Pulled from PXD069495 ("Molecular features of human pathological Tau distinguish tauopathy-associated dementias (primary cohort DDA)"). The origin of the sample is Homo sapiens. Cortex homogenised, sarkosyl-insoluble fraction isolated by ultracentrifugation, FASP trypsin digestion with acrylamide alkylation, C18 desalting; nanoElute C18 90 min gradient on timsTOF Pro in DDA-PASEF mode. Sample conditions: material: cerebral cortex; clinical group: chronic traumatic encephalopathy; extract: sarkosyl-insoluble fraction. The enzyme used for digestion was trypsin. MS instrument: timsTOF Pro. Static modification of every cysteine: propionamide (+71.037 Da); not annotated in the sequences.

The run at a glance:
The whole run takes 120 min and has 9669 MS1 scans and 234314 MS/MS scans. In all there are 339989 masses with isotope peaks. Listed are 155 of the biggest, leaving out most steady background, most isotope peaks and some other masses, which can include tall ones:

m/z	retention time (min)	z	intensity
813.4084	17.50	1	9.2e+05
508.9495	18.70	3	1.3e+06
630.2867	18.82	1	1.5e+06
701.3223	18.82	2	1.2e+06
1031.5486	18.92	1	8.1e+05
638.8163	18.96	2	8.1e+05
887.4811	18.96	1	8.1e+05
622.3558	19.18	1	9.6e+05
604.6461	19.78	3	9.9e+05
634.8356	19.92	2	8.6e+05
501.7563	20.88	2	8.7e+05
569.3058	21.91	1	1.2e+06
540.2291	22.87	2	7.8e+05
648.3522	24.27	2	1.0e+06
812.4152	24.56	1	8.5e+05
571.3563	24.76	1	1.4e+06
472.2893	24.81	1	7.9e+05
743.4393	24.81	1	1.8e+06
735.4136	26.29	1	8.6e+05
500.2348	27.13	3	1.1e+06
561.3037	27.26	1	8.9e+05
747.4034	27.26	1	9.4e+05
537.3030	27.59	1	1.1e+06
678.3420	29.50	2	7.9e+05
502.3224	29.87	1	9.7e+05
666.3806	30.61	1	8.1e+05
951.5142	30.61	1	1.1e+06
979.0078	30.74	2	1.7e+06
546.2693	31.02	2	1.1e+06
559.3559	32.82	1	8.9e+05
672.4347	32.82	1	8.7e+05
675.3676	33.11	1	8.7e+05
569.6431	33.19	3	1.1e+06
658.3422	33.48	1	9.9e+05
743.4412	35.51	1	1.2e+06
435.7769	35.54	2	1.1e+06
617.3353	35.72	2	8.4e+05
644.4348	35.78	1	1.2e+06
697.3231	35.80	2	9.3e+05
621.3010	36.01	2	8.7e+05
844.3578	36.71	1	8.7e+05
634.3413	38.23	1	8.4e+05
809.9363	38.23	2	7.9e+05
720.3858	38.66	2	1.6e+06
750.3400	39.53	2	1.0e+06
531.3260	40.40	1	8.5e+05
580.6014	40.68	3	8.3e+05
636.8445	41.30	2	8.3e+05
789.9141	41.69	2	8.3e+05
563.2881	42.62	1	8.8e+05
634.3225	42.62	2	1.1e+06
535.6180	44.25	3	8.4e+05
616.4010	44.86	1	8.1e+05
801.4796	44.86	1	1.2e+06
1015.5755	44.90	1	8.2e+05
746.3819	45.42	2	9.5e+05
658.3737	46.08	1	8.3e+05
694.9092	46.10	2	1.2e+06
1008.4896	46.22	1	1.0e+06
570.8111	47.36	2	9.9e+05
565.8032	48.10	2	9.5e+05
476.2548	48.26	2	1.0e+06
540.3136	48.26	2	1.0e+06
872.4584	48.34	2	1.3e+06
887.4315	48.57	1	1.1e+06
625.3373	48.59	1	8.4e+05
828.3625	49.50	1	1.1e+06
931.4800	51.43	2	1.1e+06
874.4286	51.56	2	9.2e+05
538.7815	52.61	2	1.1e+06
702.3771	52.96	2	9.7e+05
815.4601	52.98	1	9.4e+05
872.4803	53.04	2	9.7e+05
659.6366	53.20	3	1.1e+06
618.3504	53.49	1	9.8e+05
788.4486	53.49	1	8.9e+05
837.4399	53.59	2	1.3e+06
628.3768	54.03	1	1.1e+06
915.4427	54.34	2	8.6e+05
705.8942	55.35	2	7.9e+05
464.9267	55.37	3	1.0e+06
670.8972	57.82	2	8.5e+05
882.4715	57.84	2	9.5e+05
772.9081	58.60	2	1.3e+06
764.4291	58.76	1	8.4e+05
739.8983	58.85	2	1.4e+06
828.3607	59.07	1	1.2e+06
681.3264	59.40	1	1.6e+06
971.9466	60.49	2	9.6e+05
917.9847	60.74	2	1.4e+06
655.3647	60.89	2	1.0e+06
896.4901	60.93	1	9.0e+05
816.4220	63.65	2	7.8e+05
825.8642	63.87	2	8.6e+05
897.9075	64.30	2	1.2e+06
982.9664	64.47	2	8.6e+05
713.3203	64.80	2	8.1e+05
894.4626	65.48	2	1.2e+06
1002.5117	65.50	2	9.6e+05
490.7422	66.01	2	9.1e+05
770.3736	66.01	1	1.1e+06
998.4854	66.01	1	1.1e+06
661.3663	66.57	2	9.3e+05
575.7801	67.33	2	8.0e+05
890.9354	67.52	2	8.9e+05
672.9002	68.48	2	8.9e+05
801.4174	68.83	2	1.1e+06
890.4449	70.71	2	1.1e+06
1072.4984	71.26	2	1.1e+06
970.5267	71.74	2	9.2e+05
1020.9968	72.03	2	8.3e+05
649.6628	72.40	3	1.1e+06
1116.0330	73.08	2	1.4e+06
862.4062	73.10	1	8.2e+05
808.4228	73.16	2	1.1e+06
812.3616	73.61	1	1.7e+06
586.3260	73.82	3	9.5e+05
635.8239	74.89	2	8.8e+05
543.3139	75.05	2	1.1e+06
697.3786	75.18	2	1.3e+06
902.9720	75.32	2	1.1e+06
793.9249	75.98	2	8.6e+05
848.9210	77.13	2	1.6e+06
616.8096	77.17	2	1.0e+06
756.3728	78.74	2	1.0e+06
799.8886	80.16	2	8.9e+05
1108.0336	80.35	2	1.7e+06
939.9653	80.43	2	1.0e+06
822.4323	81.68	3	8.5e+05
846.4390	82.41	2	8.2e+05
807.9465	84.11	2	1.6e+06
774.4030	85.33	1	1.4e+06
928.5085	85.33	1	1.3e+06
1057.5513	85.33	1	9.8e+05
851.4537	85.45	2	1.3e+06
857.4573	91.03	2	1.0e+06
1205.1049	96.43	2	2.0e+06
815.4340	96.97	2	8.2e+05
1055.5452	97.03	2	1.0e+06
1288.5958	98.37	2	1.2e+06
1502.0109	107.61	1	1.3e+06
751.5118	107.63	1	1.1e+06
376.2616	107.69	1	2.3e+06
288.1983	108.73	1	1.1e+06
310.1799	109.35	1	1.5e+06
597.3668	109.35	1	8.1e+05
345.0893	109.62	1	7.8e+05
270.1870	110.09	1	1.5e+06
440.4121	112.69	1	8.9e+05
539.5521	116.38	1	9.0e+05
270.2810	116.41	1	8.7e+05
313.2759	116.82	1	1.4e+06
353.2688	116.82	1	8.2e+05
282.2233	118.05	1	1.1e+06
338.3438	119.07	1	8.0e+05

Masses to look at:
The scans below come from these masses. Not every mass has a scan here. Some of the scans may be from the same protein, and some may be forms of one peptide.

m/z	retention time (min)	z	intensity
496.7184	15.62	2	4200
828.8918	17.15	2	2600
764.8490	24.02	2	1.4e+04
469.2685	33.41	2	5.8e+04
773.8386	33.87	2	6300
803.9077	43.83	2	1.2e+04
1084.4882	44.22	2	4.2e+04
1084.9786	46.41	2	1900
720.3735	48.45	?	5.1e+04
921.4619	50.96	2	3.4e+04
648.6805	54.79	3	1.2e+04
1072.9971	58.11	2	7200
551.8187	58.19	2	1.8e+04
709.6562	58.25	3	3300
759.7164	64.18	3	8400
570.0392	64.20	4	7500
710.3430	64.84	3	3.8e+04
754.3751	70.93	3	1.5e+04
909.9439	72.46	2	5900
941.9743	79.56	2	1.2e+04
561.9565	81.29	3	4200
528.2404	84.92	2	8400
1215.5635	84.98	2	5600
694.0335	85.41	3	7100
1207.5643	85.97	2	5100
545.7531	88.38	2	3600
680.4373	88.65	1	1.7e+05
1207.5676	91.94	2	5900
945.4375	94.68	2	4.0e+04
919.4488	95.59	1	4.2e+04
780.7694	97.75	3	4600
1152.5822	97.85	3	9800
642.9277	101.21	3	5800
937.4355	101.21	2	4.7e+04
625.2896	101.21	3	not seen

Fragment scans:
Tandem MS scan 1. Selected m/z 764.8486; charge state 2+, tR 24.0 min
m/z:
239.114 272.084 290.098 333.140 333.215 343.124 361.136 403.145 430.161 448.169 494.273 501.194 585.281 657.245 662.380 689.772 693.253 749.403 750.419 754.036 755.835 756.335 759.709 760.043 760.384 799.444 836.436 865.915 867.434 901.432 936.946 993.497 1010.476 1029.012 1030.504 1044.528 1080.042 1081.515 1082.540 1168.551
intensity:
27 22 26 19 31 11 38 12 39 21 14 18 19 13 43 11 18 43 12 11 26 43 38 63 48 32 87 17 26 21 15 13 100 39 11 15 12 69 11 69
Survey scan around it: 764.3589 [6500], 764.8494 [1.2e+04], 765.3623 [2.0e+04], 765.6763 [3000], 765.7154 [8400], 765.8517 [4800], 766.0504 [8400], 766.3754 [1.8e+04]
Peak identities: y3 333.215, y6 662.380, y7 749.403, y8 836.436, y9 1010.476, y10 1081.515, y11 1168.551, b3 290.098, b4 361.136, b5 448.169, b7 693.253, b3-18 272.084, b4-18 343.124, b5-18 430.161, b6-18 501.194, a4 333.140, p-18^2 755.835, p-17^2 756.335
Candidate peptides:
1) SSDASACSSSEISVK | 99%
Source protein: Isoform 5 of cAMP-dependent protein kinase catalytic subunit beta (PRKACB, P22694-5)

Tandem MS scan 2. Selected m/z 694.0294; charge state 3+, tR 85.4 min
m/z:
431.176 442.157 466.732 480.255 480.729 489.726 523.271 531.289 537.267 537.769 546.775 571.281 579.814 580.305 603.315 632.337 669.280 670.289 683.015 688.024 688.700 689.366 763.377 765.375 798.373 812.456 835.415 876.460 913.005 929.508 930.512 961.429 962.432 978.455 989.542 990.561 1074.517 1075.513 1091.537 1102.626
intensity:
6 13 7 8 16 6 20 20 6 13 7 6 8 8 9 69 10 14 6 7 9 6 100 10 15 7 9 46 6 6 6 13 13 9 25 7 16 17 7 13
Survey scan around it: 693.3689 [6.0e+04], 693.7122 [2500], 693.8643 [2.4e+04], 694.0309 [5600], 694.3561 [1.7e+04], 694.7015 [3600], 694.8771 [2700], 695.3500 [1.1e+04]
Peak identities: y4 531.289, y5 632.337, y6 763.377, y7 876.460, y8 989.542, y9 1102.626, b8 978.455, b8^2 489.726, b9 1091.537, b4-17 442.157, b6-18 669.280, b8-17 961.429, b8-18^2 480.729, b9-17 1074.517, b9-18^2 537.267, p-18^3 688.024, int. SDLD 431.176, b8-17+i 962.432, b9-17+i 1075.513
Candidate peptides:
1) QQSDLDKYIILMTLQDR | 90%
Source protein: NADP-dependent malic enzyme, mitochondrial (ME3, Q16798)

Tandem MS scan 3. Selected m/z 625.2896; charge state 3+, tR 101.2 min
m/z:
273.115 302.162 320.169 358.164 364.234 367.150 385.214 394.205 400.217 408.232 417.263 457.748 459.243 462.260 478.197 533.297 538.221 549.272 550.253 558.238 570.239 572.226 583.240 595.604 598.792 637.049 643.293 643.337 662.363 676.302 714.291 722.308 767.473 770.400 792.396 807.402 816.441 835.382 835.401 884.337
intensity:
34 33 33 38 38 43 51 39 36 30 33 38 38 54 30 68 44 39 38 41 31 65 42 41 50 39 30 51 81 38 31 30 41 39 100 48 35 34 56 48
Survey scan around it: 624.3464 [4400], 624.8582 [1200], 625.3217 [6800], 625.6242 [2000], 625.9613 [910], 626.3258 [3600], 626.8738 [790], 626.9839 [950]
Peak identities: y4 462.260, y5 533.297, y7 792.396, y6-18 643.337
Candidate peptides:
1) AYDDLLDEFMQAVTDK | 60%
2) something unlisted | 40%
Source protein: NADP-dependent malic enzyme, mitochondrial (ME3, Q16798), if the peptide is right

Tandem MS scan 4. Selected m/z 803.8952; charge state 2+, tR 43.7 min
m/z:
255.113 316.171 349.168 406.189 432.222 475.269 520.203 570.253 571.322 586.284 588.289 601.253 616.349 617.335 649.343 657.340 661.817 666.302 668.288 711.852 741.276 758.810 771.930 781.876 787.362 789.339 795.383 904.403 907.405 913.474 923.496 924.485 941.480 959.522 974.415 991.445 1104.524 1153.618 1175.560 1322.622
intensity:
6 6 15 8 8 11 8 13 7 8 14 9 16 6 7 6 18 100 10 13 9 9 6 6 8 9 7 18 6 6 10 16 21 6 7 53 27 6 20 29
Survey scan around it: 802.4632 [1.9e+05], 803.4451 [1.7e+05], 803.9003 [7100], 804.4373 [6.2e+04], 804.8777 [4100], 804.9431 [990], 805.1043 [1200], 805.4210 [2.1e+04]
Peak identities: y2 349.168, y3 406.189, y5 666.302, y7 904.403, y8 991.445, y9 1104.524, y10 1175.560, y10^2 588.289, y11 1322.622, y11^2 661.817, b4 432.222, b6 616.349, b9 941.480, y8-17 974.415, p-17^2 795.383
Candidate peptides:
1) GQVFALSTHPYGCR | 99%
Source protein: Pumilio homolog 1 (PUM1, Q14671)

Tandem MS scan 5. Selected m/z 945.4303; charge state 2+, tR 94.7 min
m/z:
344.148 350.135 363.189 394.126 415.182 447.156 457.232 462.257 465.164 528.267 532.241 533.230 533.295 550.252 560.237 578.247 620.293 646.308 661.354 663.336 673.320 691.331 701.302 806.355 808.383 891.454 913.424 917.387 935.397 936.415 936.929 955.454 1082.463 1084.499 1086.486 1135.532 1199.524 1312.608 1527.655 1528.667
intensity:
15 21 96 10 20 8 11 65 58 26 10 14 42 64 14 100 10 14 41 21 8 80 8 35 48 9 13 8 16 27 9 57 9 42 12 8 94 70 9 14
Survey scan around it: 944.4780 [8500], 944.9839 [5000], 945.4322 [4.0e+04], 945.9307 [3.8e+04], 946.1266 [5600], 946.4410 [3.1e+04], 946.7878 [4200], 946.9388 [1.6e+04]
Peak identities: y3 363.189, y4 462.257, y5 533.295, y6 661.354, y7 808.383, y8 955.454, y9 1084.499, y10 1199.524, y11 1312.608, b3 350.135, b4 465.164, b5 578.247, b6 691.331, b7 806.355, b8 935.397, b9 1082.463, b13 1527.655, y8-64 891.454, y10-64 1135.532, b4-18 447.156, b5-18 560.237, b6-18 673.320, b8-18 917.387, a5 550.252, a6 663.336, p-64^2 913.424, p-18^2 936.415, p-17^2 936.929, int. DDL 344.148, int. YDD 394.126, int. DDLL 457.232, b13+i 1528.667
Candidate peptides:
1) AYDDLLDEFM[Oxidation]QAVTDK | 99%
Source protein: NADP-dependent malic enzyme, mitochondrial (ME3, Q16798)

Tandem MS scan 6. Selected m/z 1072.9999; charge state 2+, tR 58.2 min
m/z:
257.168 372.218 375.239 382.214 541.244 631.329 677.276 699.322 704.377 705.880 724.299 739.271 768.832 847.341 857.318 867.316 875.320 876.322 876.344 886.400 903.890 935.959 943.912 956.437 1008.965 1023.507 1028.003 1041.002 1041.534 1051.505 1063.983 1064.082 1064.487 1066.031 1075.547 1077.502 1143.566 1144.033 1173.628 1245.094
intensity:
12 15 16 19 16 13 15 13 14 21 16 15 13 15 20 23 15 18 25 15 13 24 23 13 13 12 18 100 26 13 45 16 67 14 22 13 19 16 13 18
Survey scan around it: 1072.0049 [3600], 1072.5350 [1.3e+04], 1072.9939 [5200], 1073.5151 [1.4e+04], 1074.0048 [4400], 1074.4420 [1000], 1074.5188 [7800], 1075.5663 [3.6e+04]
Peak identities: y5 631.329, y10 1173.628, y12^2 704.377, b7 875.320, b7-18 857.318, a7 847.341, p-64^2 1041.002, p-18^2 1063.983, p-17^2 1064.487
Candidate peptides:
1) EM[Oxidation]FAQDHPEVNSLEEVVR | 60%
2) something unlisted | 40%
Source protein: NADP-dependent malic enzyme, mitochondrial (ME3, Q16798), if the peptide is right

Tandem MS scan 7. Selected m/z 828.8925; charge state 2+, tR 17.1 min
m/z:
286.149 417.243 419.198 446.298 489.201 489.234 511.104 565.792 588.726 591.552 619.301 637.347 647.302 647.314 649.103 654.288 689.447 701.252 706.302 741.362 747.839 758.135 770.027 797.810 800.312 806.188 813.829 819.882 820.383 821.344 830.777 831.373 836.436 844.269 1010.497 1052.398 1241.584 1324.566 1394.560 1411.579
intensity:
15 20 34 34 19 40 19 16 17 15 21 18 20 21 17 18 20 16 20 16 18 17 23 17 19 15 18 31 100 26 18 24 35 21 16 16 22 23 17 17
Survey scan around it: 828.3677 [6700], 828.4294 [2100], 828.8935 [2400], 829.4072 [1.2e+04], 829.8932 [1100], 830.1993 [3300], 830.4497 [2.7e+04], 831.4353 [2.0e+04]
Compared with scan 1, the neutral mass is about 128.09 Da heavier. Shared peaks include scan 1's y8 and y9. Shifted by that mass: scan 1's b4 to 489.234 (b5 here), b7 to 821.344 (b8 here).
Peak identities: y4 446.298, y8 836.436, y9 1010.497, b5 489.234, b7 647.302, b8 821.344, b13 1324.566, b14 1411.579, b14^2 706.302, b10-18^2 489.201, b13-17^2 654.288, b14-17 1394.560, a7 619.301, p-18^2 819.882, p-17^2 820.383
Candidate peptides:
1) KSSDASACSSSEISVK | 90%
Source protein: Isoform 5 of cAMP-dependent protein kinase catalytic subunit beta (PRKACB, P22694-5)

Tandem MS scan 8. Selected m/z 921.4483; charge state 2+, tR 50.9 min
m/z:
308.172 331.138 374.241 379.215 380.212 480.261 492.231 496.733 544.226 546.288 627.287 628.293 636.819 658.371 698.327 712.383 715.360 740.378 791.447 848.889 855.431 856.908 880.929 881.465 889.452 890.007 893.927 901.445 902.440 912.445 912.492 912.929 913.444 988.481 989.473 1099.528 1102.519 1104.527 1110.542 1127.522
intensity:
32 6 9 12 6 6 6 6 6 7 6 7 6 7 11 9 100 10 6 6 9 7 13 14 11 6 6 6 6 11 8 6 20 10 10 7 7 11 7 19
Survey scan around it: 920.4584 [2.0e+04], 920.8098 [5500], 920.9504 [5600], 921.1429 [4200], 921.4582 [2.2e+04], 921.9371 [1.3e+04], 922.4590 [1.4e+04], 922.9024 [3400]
Peak identities: y3 374.241, y6 715.360, y7 901.445, y8 988.481, y9 1102.519, b3 308.172, b4 379.215, b5 480.261, b6 627.287, b7 740.378, b10 1127.522, y6-17 698.327, a7 712.383, p-64^2 889.452, p-18^2 912.445, p-17^2 912.929
Candidate peptides:
1) GHLATM[Oxidation]LNSWPEDNIK | 99%
Source protein: NADP-dependent malic enzyme, mitochondrial (ME3, Q16798)

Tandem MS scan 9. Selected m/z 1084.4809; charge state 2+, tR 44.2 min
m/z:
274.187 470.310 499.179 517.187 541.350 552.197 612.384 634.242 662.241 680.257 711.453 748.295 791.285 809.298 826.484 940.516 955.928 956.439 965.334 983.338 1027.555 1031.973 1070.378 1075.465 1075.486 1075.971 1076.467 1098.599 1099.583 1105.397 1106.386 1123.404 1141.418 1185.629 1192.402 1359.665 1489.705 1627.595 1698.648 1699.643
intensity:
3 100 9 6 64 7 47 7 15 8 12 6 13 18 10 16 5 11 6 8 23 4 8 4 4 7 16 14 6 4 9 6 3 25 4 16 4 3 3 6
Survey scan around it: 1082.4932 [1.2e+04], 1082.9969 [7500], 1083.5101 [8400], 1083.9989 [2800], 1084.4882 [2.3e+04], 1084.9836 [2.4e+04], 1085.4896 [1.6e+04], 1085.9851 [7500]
Peak identities: y2 274.187, y4 470.310, y5 541.350, y6 612.384, y7 711.453, y8 826.484, y9 940.516, y10 1027.555, y11 1098.599, y12 1185.629, y13 1359.665, y18^2 955.928, b5 517.187, b6 680.257, b7 809.298, b8 983.338, b9 1070.378, b10 1141.418, b15 1627.595, b16 1698.648, b5-18 499.179, b6-18 662.241, b7-18 791.285, b8-18 965.334, b10-18 1123.404, p-18^2 1075.486, p-17^2 1075.971, p-17^2+i 1076.467, b16+i 1699.643
Candidate peptides:
1) EQSGDYECSASNDVAAPVVR | 99%
Source protein: Neurotrimin (NTM, Q9P121)

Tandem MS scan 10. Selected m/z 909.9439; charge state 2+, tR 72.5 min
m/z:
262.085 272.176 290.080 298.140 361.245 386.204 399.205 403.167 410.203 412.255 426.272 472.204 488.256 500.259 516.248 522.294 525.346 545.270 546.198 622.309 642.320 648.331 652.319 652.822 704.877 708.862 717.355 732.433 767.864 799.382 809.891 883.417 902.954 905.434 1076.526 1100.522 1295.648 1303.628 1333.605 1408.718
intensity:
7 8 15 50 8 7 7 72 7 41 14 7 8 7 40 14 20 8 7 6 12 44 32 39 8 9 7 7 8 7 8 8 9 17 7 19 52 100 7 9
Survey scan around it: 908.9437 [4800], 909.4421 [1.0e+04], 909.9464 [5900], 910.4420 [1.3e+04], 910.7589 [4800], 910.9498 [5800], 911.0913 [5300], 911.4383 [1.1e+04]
Peak identities: y6 717.355, y8 905.434, y12 1303.628, y12^2 652.319, y13^2 708.862, b2 290.080, b3 403.167, b4 516.248, a2 262.085, a4 488.256, int. IPMG 399.205, y12^2+i 652.822
Candidate peptides:
1) DCLIPMGITSENVAER | 90%
Source protein: 3-ketoacyl-CoA thiolase, peroxisomal (ACAA1, P09110)

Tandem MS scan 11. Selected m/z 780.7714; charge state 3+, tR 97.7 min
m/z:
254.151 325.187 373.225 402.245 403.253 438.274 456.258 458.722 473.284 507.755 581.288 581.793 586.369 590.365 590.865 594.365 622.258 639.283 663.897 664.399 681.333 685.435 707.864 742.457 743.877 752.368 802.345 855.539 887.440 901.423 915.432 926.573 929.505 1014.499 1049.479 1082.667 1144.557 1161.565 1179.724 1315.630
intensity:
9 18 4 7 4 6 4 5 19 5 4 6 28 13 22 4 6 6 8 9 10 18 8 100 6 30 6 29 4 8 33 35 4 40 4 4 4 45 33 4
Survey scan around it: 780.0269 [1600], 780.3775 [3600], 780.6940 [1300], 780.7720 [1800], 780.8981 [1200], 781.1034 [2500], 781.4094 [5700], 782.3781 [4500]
Peak identities: y4 402.245, y5 473.284, y6 586.369, y7 685.435, y8 742.457, y9 855.539, y10 926.573, y12 1082.667, y13 1179.724, y13^2 590.365, y14^2 663.897, b7 681.333, b8 752.368, b9 915.432, b10 1014.499, b11 1161.565, b13 1315.630, y5-17 456.258, a9 887.440, int. PGV 254.151, int. PGVA 325.187, int. PGVAL 438.274, y14^2+i 664.399
Candidate peptides:
1) IPGQGNNAYVFPGVALGVIAGGIR | 99%
Source protein: NADP-dependent malic enzyme, mitochondrial (ME3, Q16798)

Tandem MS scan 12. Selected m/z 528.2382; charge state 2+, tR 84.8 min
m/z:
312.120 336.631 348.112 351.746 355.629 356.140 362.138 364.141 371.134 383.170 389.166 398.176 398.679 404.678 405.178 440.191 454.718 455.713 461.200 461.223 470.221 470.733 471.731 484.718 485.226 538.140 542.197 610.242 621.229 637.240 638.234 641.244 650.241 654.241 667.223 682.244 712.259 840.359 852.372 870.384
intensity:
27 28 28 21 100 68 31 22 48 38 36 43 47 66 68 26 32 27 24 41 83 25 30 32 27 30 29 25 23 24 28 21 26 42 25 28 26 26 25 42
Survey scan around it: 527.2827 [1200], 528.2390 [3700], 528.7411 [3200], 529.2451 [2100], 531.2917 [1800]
Peak identities: -
Candidate peptides: no reliable match

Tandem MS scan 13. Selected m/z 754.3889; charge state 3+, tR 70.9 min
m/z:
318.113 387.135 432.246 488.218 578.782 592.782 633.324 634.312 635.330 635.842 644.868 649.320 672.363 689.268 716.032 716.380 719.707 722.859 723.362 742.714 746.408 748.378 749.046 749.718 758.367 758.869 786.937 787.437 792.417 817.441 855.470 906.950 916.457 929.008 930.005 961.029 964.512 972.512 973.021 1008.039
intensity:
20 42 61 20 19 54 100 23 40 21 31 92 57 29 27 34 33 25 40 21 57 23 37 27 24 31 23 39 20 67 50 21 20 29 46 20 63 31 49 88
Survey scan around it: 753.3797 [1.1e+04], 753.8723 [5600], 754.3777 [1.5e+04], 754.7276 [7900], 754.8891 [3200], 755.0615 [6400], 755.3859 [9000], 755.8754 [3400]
Peak identities: y4 432.246, y6 633.324, y7 746.408, y8 817.441, y9 964.512, y14^2 786.937, y15^2 855.470, y16^2 929.008, y17^2 972.512, y18^2 1008.039, y18^3 672.363, b3 318.113, b6 689.268, b10^2 592.782, b11^2 649.320, b12^2 722.859, b13^2 758.367, b4-18 387.135, b16-17^2 906.950, p-18^3 748.378, b12^2+i 723.362, b13^2+i 758.869, y14^2+i 787.437, y17^2+i 973.021
Candidate peptides:
1) DMASFHERPIIFALSNPTSK | 99%
Source protein: NADP-dependent malic enzyme, mitochondrial (ME3, Q16798)

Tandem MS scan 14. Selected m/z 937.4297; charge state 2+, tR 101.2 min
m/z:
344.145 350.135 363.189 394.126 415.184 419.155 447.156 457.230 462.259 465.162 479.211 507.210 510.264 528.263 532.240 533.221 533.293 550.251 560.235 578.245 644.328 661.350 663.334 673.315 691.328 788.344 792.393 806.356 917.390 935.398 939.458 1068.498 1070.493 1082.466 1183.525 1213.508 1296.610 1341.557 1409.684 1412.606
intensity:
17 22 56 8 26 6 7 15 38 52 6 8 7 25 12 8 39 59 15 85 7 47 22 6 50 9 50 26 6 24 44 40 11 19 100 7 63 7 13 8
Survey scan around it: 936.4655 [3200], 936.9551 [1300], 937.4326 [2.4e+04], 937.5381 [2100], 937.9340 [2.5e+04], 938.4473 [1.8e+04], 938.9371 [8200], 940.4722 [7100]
Relative to scan 5, this peptide measures about 16.00 Da lighter. Recurring here: scan 5's b6, b7, b8, b9, y3, y4, y5 and y6. Shifted by that mass: that scan's y7 to 792.393, y8 to 939.458, y9 to 1068.498, y10 to 1183.525, y11 to 1296.610.
Peak identities: y3 363.189, y4 462.259, y5 533.293, y6 661.350, y7 792.393, y8 939.458, y9 1068.498, y10 1183.525, y11 1296.610, y12 1409.684, b3 350.135, b4 465.162, b5 578.245, b6 691.328, b7 806.356, b8 935.398, b9 1082.466, b10 1213.508, b11 1341.557, b12 1412.606, y6-17 644.328, b4-18 447.156, b5-18 560.235, b6-18 673.315, b7-18 788.344, b8-18 917.390, a5 550.251, a6 663.334, int. DDL 344.145, int. YDD 394.126, int. DDLL 457.230, int. YDDL 507.210
Candidate peptides:
1) AYDDLLDEFMQAVTDK | 99%
Source protein: NADP-dependent malic enzyme, mitochondrial (ME3, Q16798)

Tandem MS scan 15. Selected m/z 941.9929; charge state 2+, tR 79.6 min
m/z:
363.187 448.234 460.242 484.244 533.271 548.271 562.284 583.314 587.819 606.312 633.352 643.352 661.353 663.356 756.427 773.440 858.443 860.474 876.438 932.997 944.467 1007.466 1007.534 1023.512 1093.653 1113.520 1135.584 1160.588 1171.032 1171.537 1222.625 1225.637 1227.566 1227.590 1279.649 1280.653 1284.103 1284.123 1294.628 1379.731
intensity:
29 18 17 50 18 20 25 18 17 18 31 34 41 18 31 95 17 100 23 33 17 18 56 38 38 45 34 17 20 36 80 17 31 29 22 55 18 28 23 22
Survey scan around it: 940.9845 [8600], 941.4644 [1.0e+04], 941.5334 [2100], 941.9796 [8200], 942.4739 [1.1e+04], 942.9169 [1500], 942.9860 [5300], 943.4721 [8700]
Peak identities: y3 363.187, y7 773.440, y8 860.474, y9 1007.534, y10 1135.584, y11 1222.625, b5 562.284, b6 661.353, b8 876.438, b9 1023.512, b12 1294.628, b6-18 643.352, b8-18 858.443, p-18^2 932.997
Candidate peptides:
1) FLATEVSQFSPSLISEK | 99%
Source protein: Metal transporter CNNM4 (CNNM4, Q6P4Q7)

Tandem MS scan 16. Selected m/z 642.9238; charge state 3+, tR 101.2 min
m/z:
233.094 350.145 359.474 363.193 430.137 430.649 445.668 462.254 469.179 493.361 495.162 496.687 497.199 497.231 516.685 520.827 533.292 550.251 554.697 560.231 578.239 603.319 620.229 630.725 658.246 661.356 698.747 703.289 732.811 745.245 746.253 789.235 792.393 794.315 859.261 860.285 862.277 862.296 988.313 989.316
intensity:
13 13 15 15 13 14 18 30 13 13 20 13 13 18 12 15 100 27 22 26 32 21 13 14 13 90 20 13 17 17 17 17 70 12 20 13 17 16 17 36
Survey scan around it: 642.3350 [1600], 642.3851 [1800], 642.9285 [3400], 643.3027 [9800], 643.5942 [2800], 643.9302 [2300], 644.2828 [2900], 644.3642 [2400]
Relative to scan 14, this peptide measures about 52.90 Da heavier. Shared peaks include that scan's b5, y3, y4, y5, y6 and y7. Shifted by that mass: that scan's b7 to 859.261, b8 to 988.313.
Peak identities: y3 363.193, y4 462.254, y5 533.292, y6 661.356, y7 792.393, b5 578.239, b7 859.261, b8 988.313, b5-18 560.231, a5 550.251
Candidate peptides:
1) AYDDLLDEFMQAVTDK with an iron(III) ion in place of three protons (+52.911 Da) (unlocalised) | 90%
Source protein: NADP-dependent malic enzyme, mitochondrial (ME3, Q16798)

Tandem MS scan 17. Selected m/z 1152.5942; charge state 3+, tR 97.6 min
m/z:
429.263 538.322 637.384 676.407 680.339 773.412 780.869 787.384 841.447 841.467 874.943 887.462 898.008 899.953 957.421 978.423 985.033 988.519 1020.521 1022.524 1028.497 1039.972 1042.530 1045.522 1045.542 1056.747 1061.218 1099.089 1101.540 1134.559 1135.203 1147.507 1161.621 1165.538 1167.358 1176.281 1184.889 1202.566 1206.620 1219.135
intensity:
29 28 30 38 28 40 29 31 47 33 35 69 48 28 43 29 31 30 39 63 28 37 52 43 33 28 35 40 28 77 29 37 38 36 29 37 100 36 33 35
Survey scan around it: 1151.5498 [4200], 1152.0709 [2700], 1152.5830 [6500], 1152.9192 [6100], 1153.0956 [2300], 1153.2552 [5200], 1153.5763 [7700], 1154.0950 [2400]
Peak identities: y6 773.412, y7 887.462, y8 988.519, y9 1045.522, y15^2 841.467, y16^2 898.008, y17^2 985.033, y20^2 1161.621, b10 1020.521, b11 1134.559, y9-17 1028.497
Candidate peptides:
1) LALYTACGGVNPQQCLPVLLDVGTNNEELLR | 90%
Source protein: NADP-dependent malic enzyme, mitochondrial (ME3, Q16798)

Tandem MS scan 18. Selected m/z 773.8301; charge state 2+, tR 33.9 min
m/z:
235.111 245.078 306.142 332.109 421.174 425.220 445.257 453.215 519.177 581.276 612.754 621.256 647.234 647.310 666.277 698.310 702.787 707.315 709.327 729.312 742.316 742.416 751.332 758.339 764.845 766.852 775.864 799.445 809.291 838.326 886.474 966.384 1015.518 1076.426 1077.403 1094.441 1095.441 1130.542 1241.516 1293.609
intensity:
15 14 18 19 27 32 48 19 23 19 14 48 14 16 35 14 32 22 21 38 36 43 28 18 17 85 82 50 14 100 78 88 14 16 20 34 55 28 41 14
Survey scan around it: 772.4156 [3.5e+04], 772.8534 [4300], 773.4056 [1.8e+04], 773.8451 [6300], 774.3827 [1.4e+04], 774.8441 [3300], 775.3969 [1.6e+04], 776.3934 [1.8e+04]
Peak identities: -
Candidate peptides: not identified

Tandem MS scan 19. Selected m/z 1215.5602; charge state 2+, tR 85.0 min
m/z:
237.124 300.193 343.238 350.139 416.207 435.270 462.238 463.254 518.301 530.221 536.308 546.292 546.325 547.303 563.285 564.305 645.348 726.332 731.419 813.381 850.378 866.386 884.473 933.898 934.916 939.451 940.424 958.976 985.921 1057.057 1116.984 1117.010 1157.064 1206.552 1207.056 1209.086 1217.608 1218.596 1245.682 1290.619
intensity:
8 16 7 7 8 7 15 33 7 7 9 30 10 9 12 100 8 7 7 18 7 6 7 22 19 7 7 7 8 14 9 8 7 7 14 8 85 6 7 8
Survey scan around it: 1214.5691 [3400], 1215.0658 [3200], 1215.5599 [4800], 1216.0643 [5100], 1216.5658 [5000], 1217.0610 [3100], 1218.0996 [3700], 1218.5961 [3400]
Peak identities: -
Candidate peptides: unassigned

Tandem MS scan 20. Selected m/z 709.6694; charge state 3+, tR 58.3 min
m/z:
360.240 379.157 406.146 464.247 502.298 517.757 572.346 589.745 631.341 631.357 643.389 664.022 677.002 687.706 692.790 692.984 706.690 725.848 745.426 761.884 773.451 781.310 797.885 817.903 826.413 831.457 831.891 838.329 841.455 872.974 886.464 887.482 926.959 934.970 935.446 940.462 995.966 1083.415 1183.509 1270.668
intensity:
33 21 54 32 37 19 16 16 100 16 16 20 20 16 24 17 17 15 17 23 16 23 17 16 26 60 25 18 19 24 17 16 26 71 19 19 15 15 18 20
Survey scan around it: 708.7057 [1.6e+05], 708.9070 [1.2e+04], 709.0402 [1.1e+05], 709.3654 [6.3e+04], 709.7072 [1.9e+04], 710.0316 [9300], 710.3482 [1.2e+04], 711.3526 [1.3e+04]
Peak identities: y4 502.298, y5 631.341, y7 831.457, y11 1270.668, y13^2 761.884, y16^2 934.970, b3 406.146, b9 1083.415, y8-18^2 464.247
Candidate peptides:
1) [Glu->pyro-Glu]-EM[Oxidation]FAQDHPEVNSLEEVVR | 40%
2) something unlisted | 60%
Source protein: NADP-dependent malic enzyme, mitochondrial (ME3, Q16798), if the peptide is right

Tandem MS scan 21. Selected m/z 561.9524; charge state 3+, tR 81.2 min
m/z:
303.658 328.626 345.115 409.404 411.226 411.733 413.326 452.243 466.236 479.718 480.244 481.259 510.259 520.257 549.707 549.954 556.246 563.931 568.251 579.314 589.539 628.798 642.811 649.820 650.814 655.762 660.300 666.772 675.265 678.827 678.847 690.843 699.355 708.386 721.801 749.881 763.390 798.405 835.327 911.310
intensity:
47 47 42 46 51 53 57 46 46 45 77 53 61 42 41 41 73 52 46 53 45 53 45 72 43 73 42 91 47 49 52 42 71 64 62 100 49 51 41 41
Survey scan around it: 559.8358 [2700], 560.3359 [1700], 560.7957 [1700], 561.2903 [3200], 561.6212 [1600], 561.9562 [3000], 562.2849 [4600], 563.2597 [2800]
Peak identities: -
Candidate peptides: not identified

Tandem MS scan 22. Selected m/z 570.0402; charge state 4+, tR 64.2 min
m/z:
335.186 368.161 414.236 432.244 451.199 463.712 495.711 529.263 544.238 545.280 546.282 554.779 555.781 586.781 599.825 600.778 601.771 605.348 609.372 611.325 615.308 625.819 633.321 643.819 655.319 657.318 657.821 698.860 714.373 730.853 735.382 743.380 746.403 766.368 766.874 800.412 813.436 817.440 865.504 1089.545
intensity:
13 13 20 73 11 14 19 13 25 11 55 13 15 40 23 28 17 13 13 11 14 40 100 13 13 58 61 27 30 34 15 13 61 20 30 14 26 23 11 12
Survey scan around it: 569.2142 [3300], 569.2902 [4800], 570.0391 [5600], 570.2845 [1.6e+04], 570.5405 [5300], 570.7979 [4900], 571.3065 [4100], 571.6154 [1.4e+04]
Compared with scan 13, the neutral mass is about 15.99 Da heavier. The peaks in common include that scan's y4, y6, y7 and y8. Moved by the same mass, divided by the ion's charge: scan 13's b10^2 to 600.778, b11^2 to 657.318, b12^2 to 730.853, b13^2 to 766.368.
Peak identities: y4 432.244, y5 546.282, y6 633.321, y7 746.403, y8 817.440, b8^2 495.711, b9^2 544.238, b10^2 600.778, b11^2 657.318, b12^2 730.853, b13^2 766.368, y4-18 414.236, y5-17 529.263, y6-18 615.308, y8-17 800.412, b11^2+i 657.821, b13^2+i 766.874
Candidate peptides:
1) DM[Oxidation]ASFHERPIIFALSNPTSK | 90%
Source protein: NADP-dependent malic enzyme, mitochondrial (ME3, Q16798)

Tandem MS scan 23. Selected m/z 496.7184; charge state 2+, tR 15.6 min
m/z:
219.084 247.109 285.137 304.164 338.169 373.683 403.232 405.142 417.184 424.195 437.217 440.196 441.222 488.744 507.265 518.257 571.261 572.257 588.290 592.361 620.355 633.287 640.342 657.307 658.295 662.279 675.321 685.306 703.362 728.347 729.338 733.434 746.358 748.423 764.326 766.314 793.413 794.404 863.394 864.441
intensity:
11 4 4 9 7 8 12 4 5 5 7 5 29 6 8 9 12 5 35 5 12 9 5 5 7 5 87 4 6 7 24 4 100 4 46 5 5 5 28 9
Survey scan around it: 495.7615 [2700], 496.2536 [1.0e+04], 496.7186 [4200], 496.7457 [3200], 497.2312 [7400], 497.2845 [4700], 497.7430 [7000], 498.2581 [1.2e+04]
Peak identities: y2 304.164, y3 441.222, y4 588.290, y5 675.321, y5^2 338.169, y6 746.358, y6^2 373.683, b4 405.142, y3-17 424.195, y4-17 571.261, y5-18 657.307, y5-17 658.295, y6-18 728.347, y6-17 729.338, a2 219.084, int. FH 285.137
Candidate peptides:
1) DMASFHER | 99%
Source protein: NADP-dependent malic enzyme, mitochondrial (ME3, Q16798)

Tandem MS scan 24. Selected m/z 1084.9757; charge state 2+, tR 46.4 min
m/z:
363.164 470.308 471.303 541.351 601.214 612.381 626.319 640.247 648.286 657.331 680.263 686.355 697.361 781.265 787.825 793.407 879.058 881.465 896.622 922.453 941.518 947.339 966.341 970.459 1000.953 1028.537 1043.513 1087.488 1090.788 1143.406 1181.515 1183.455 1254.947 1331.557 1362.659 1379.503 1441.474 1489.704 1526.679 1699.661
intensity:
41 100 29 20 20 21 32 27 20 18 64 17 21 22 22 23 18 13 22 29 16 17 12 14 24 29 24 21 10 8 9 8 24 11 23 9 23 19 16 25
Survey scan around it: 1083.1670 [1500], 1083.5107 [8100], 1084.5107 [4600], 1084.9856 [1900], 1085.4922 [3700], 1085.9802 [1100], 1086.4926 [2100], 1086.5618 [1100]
Relative to scan 9, this peptide measures about 0.99 Da heavier. Shared peaks include scan 9's b6, y4, y5 and y6. Moved by the same mass: scan 9's b16 to 1699.661, y9 to 941.518, y10 to 1028.537.
Peak identities: y4 470.308, y5 541.351, y6 612.381, y9 941.518, y10 1028.537, y14 1489.704, b6 680.263, b16 1699.661, b8-17 966.341, b13-17 1441.474
Candidate peptides:
1) EQSGDYECSASN[Deamidated]DVAAPVVR | 80%
2) something unlisted | 20%
Source protein: Neurotrimin (NTM, Q9P121), if the peptide is right

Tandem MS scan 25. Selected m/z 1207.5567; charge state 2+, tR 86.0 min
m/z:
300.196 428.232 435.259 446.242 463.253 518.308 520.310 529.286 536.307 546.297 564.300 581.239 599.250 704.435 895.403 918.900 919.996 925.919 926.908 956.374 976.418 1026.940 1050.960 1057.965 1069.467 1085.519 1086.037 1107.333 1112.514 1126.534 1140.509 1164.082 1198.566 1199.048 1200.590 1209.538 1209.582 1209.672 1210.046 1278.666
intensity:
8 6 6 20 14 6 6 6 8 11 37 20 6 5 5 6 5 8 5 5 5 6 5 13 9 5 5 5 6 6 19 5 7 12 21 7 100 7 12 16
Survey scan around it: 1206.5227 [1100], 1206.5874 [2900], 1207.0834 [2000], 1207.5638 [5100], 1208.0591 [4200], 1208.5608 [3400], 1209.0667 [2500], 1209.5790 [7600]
Peak identities: -
Candidate peptides: no peptide assigned

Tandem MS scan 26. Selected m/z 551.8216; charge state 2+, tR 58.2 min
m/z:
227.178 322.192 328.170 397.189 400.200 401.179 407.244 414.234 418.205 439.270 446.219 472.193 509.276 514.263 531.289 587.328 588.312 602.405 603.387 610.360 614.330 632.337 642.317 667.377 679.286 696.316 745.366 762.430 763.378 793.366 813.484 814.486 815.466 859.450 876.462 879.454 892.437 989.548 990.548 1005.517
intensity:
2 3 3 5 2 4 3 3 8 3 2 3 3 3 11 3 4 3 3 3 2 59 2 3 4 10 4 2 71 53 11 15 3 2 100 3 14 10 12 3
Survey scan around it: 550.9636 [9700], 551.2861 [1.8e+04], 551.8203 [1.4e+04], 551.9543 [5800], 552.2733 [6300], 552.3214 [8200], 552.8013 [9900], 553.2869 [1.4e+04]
Compared with scan 2, the neutral mass is about 977.44 Da lighter. Shared peaks include scan 2's y4, y5, y6, y7 and y8.
Peak identities: y3 418.205, y4 531.289, y5 632.337, y6 763.378, y7 876.462, y8 989.548, b2 227.178, b7 813.484, y3-17 401.179, y4-17 514.263, y5-18 614.330, y6-18 745.366, y8+i 990.548
Candidate peptides:
1) IILMTLQDR | 99%
Source protein: NADP-dependent malic enzyme, mitochondrial (ME3, Q16798)

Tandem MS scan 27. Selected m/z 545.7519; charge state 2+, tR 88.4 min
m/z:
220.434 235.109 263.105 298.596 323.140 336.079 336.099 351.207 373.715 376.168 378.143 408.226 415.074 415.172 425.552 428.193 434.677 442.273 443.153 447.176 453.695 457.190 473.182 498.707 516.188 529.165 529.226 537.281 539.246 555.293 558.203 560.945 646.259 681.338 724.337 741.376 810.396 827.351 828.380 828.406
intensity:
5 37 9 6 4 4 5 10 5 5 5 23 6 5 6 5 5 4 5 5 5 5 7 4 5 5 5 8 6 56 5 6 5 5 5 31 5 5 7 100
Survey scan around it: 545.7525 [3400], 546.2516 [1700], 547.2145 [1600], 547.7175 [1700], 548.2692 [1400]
Peak identities: y3 351.207, y4 408.226, y5 555.293, y6 741.376, y7 828.406, b2 263.105, y7-18 810.396, a2 235.109
Candidate peptides:
1) DFSWFGFGK | 99%
Source protein: Isoform 4 of BDNF/NT-3 growth factors receptor (NTRK2, Q16620-4)

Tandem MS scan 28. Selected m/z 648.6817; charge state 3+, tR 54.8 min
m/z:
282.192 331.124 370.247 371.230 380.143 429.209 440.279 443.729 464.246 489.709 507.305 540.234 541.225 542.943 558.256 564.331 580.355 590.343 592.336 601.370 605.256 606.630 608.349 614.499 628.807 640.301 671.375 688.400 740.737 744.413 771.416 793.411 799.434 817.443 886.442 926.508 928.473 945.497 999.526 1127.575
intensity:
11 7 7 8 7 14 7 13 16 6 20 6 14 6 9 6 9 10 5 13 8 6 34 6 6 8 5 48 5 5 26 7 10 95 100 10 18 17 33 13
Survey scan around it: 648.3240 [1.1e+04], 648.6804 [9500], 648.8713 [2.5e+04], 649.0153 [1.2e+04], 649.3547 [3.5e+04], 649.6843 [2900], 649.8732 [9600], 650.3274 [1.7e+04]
Peak identities: y7 817.443, y8 945.497, b7 886.442, b8 999.526, b9 1127.575, y6-18 671.375, y7-18 799.434, y8-17 928.473, y8-18^2 464.246, int. QKI 370.247
Candidate peptides:
1) [Gln->pyro-Glu]-QEFLEQKIQQELQTAK | 60%
2) something unlisted | 40%
Source protein: Charged multivesicular body protein 4a (CHMP4A, Q9BY43), if the peptide is right

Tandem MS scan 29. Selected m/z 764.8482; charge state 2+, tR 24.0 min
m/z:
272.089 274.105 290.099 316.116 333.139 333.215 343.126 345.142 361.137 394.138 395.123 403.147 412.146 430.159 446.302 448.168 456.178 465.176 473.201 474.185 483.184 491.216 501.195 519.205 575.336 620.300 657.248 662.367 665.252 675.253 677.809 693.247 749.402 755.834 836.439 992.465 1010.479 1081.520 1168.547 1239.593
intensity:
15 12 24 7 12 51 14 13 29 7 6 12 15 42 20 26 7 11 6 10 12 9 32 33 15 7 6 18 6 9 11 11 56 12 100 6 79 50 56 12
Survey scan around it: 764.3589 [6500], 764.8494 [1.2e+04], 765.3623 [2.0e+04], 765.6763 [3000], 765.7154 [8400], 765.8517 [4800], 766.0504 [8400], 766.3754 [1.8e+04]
The same precursor as scan 1 and at about the same time. Recurring here: scan 1's b7, y3, y6, y7, y8, y9, y10 and y11.
Peak identities: y3 333.215, y4 446.302, y5 575.336, y6 662.367, y7 749.402, y8 836.439, y9 1010.479, y10 1081.520, y11 1168.547, y12 1239.593, y12^2 620.300, y13^2 677.809, b3 290.099, b4 361.137, b5 448.168, b6 519.205, b7 693.247, y9-18 992.465, b3-18 272.089, b4-18 343.126, b5-18 430.159, b6-18 501.195, b7-18 675.253, a4 333.139, a7 665.252, p-18^2 755.834, int. SDA 274.105, int. DASA 345.142
Candidate peptides:
1) SSDASACSSSEISVK | 99%
Source protein: Isoform 5 of cAMP-dependent protein kinase catalytic subunit beta (PRKACB, P22694-5)

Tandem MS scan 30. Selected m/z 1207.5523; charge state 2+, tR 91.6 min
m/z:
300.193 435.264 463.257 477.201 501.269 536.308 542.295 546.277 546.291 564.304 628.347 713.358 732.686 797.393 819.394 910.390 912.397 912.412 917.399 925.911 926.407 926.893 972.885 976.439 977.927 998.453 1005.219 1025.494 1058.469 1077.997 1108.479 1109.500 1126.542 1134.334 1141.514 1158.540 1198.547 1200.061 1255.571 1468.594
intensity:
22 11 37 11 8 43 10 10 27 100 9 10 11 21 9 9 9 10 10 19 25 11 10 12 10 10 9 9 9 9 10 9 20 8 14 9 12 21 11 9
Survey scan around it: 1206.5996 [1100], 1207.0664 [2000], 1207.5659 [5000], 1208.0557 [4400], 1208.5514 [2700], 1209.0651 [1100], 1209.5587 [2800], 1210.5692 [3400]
Peak identities: y6 797.393, y7 912.412, y8 1025.494, y9 1126.542, y15^2 925.911, y16^2 976.439, b3 300.193, b4 463.257, b5 564.304, b10 1141.514, y15-17^2 917.399, b5-18 546.291, a4 435.264, a5 536.308, p-18^2 1198.547, int. YTPD 477.201, y15^2+i 926.407
Candidate peptides:
1) SLVYTPDYDSFTLDSYTW[Oxidation]PK | 20%
2) SLVYTPDYDSFTLDSYTWP[Oxidation]K | 15%
3) something unlisted | 65%
Too few site-determining ions to place the modification firmly.
Source protein: NADP-dependent malic enzyme, mitochondrial (ME3, Q16798), if the peptide is right

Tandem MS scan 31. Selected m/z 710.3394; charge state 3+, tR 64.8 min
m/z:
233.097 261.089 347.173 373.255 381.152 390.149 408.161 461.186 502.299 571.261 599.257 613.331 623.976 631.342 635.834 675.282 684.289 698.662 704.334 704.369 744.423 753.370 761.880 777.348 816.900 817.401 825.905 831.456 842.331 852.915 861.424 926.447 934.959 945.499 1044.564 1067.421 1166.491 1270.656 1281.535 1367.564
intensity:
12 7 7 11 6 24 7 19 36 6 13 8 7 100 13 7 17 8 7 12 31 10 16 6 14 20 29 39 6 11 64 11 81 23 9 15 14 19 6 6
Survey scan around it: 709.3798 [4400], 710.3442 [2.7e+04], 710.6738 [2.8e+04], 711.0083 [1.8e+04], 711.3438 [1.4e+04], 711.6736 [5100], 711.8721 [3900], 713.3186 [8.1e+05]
Peak identities: y3 373.255, y4 502.299, y5 631.342, y6 744.423, y7 831.456, y8 945.499, y9 1044.564, y11 1270.656, y11^2 635.834, y12^2 704.369, y13^2 761.880, y14^2 825.905, y15^2 861.424, y16^2 934.959, b2 261.089, b3 408.161, y5-18 613.331, y13-17^2 753.370, y14-18^2 816.900, y14-17^2 817.401, y15-17^2 852.915, y16-17^2 926.447, b3-18 390.149, b4-18 461.186, b9-18 1067.421, b10-18 1166.491, b12-18 1367.564, b12-18^2 684.289, a2 233.097, p-18^3 704.334, int. FAQ 347.173, int. QDH 381.152
Candidate peptides:
1) EMFAQDHPEVNSLEEVVR | 99%
Source protein: NADP-dependent malic enzyme, mitochondrial (ME3, Q16798)

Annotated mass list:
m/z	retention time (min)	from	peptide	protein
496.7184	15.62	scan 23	DMASFHER	ME3
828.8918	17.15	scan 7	KSSDASACSSSEISVK	PRKACB
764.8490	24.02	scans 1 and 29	SSDASACSSSEISVK	PRKACB
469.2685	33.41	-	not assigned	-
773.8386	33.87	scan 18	not assigned	-
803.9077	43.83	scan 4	GQVFALSTHPYGCR	PUM1
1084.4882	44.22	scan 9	EQSGDYECSASNDVAAPVVR	NTM
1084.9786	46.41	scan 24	EQSGDYECSASN[Deamidated]DVAAPVVR (uncertain)	NTM, if the peptide is right
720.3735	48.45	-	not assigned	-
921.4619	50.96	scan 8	GHLATM[Oxidation]LNSWPEDNIK	ME3
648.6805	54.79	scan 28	[Gln->pyro-Glu]-QEFLEQKIQQELQTAK (uncertain)	CHMP4A, if the peptide is right
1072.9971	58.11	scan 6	EM[Oxidation]FAQDHPEVNSLEEVVR (uncertain)	ME3, if the peptide is right
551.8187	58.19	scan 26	IILMTLQDR	ME3
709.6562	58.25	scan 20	[Glu->pyro-Glu]-EM[Oxidation]FAQDHPEVNSLEEVVR (only a guess)	ME3, if the peptide is right
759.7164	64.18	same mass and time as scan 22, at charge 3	DM[Oxidation]ASFHERPIIFALSNPTSK	ME3
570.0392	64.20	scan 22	DM[Oxidation]ASFHERPIIFALSNPTSK	ME3
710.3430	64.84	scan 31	EMFAQDHPEVNSLEEVVR	ME3
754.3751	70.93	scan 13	DMASFHERPIIFALSNPTSK	ME3
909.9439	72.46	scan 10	DCLIPMGITSENVAER	ACAA1
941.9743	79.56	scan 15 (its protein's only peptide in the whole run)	FLATEVSQFSPSLISEK	CNNM4 (rests on one peptide)
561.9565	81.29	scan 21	not assigned	-
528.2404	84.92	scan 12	not assigned	-
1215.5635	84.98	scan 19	not assigned	-
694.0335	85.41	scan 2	QQSDLDKYIILMTLQDR	ME3
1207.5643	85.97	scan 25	not assigned	-
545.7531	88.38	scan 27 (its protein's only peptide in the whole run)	DFSWFGFGK	NTRK2 (rests on one peptide)
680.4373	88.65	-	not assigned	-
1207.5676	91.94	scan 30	SLVYTPDYDSFTLDSYTW[Oxidation]PK (only a guess)	ME3, if the peptide is right
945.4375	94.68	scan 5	AYDDLLDEFM[Oxidation]QAVTDK	ME3
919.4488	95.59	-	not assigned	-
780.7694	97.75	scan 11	IPGQGNNAYVFPGVALGVIAGGIR	ME3
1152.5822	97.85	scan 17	LALYTACGGVNPQQCLPVLLDVGTNNEELLR	ME3
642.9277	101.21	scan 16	AYDDLLDEFMQAVTDK with an iron(III) ion in place of three protons (+52.911 Da); the site is not settled	ME3
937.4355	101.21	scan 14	AYDDLLDEFMQAVTDK	ME3
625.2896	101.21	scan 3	AYDDLLDEFMQAVTDK (uncertain)	ME3, if the peptide is right

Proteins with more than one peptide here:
- Scans 1, 7 and 29: 2 peptides of Isoform 5 of cAMP-dependent protein kinase catalytic subunit beta (PRKACB, P22694-5). These scans cover residues 5-20 of its 354 residues.
- Scans 2, 5, 8, 11, 13, 14, 16, 17, 22, 23, 26 and 31: 9 peptides of NADP-dependent malic enzyme, mitochondrial (ME3, Q16798). These scans cover residues 100-116, 166-181, 209-239, 255-270, 387-404, 428-447 and 483-506 of its 604 residues. Scans 3, 6, 20 and 30 may belong here too.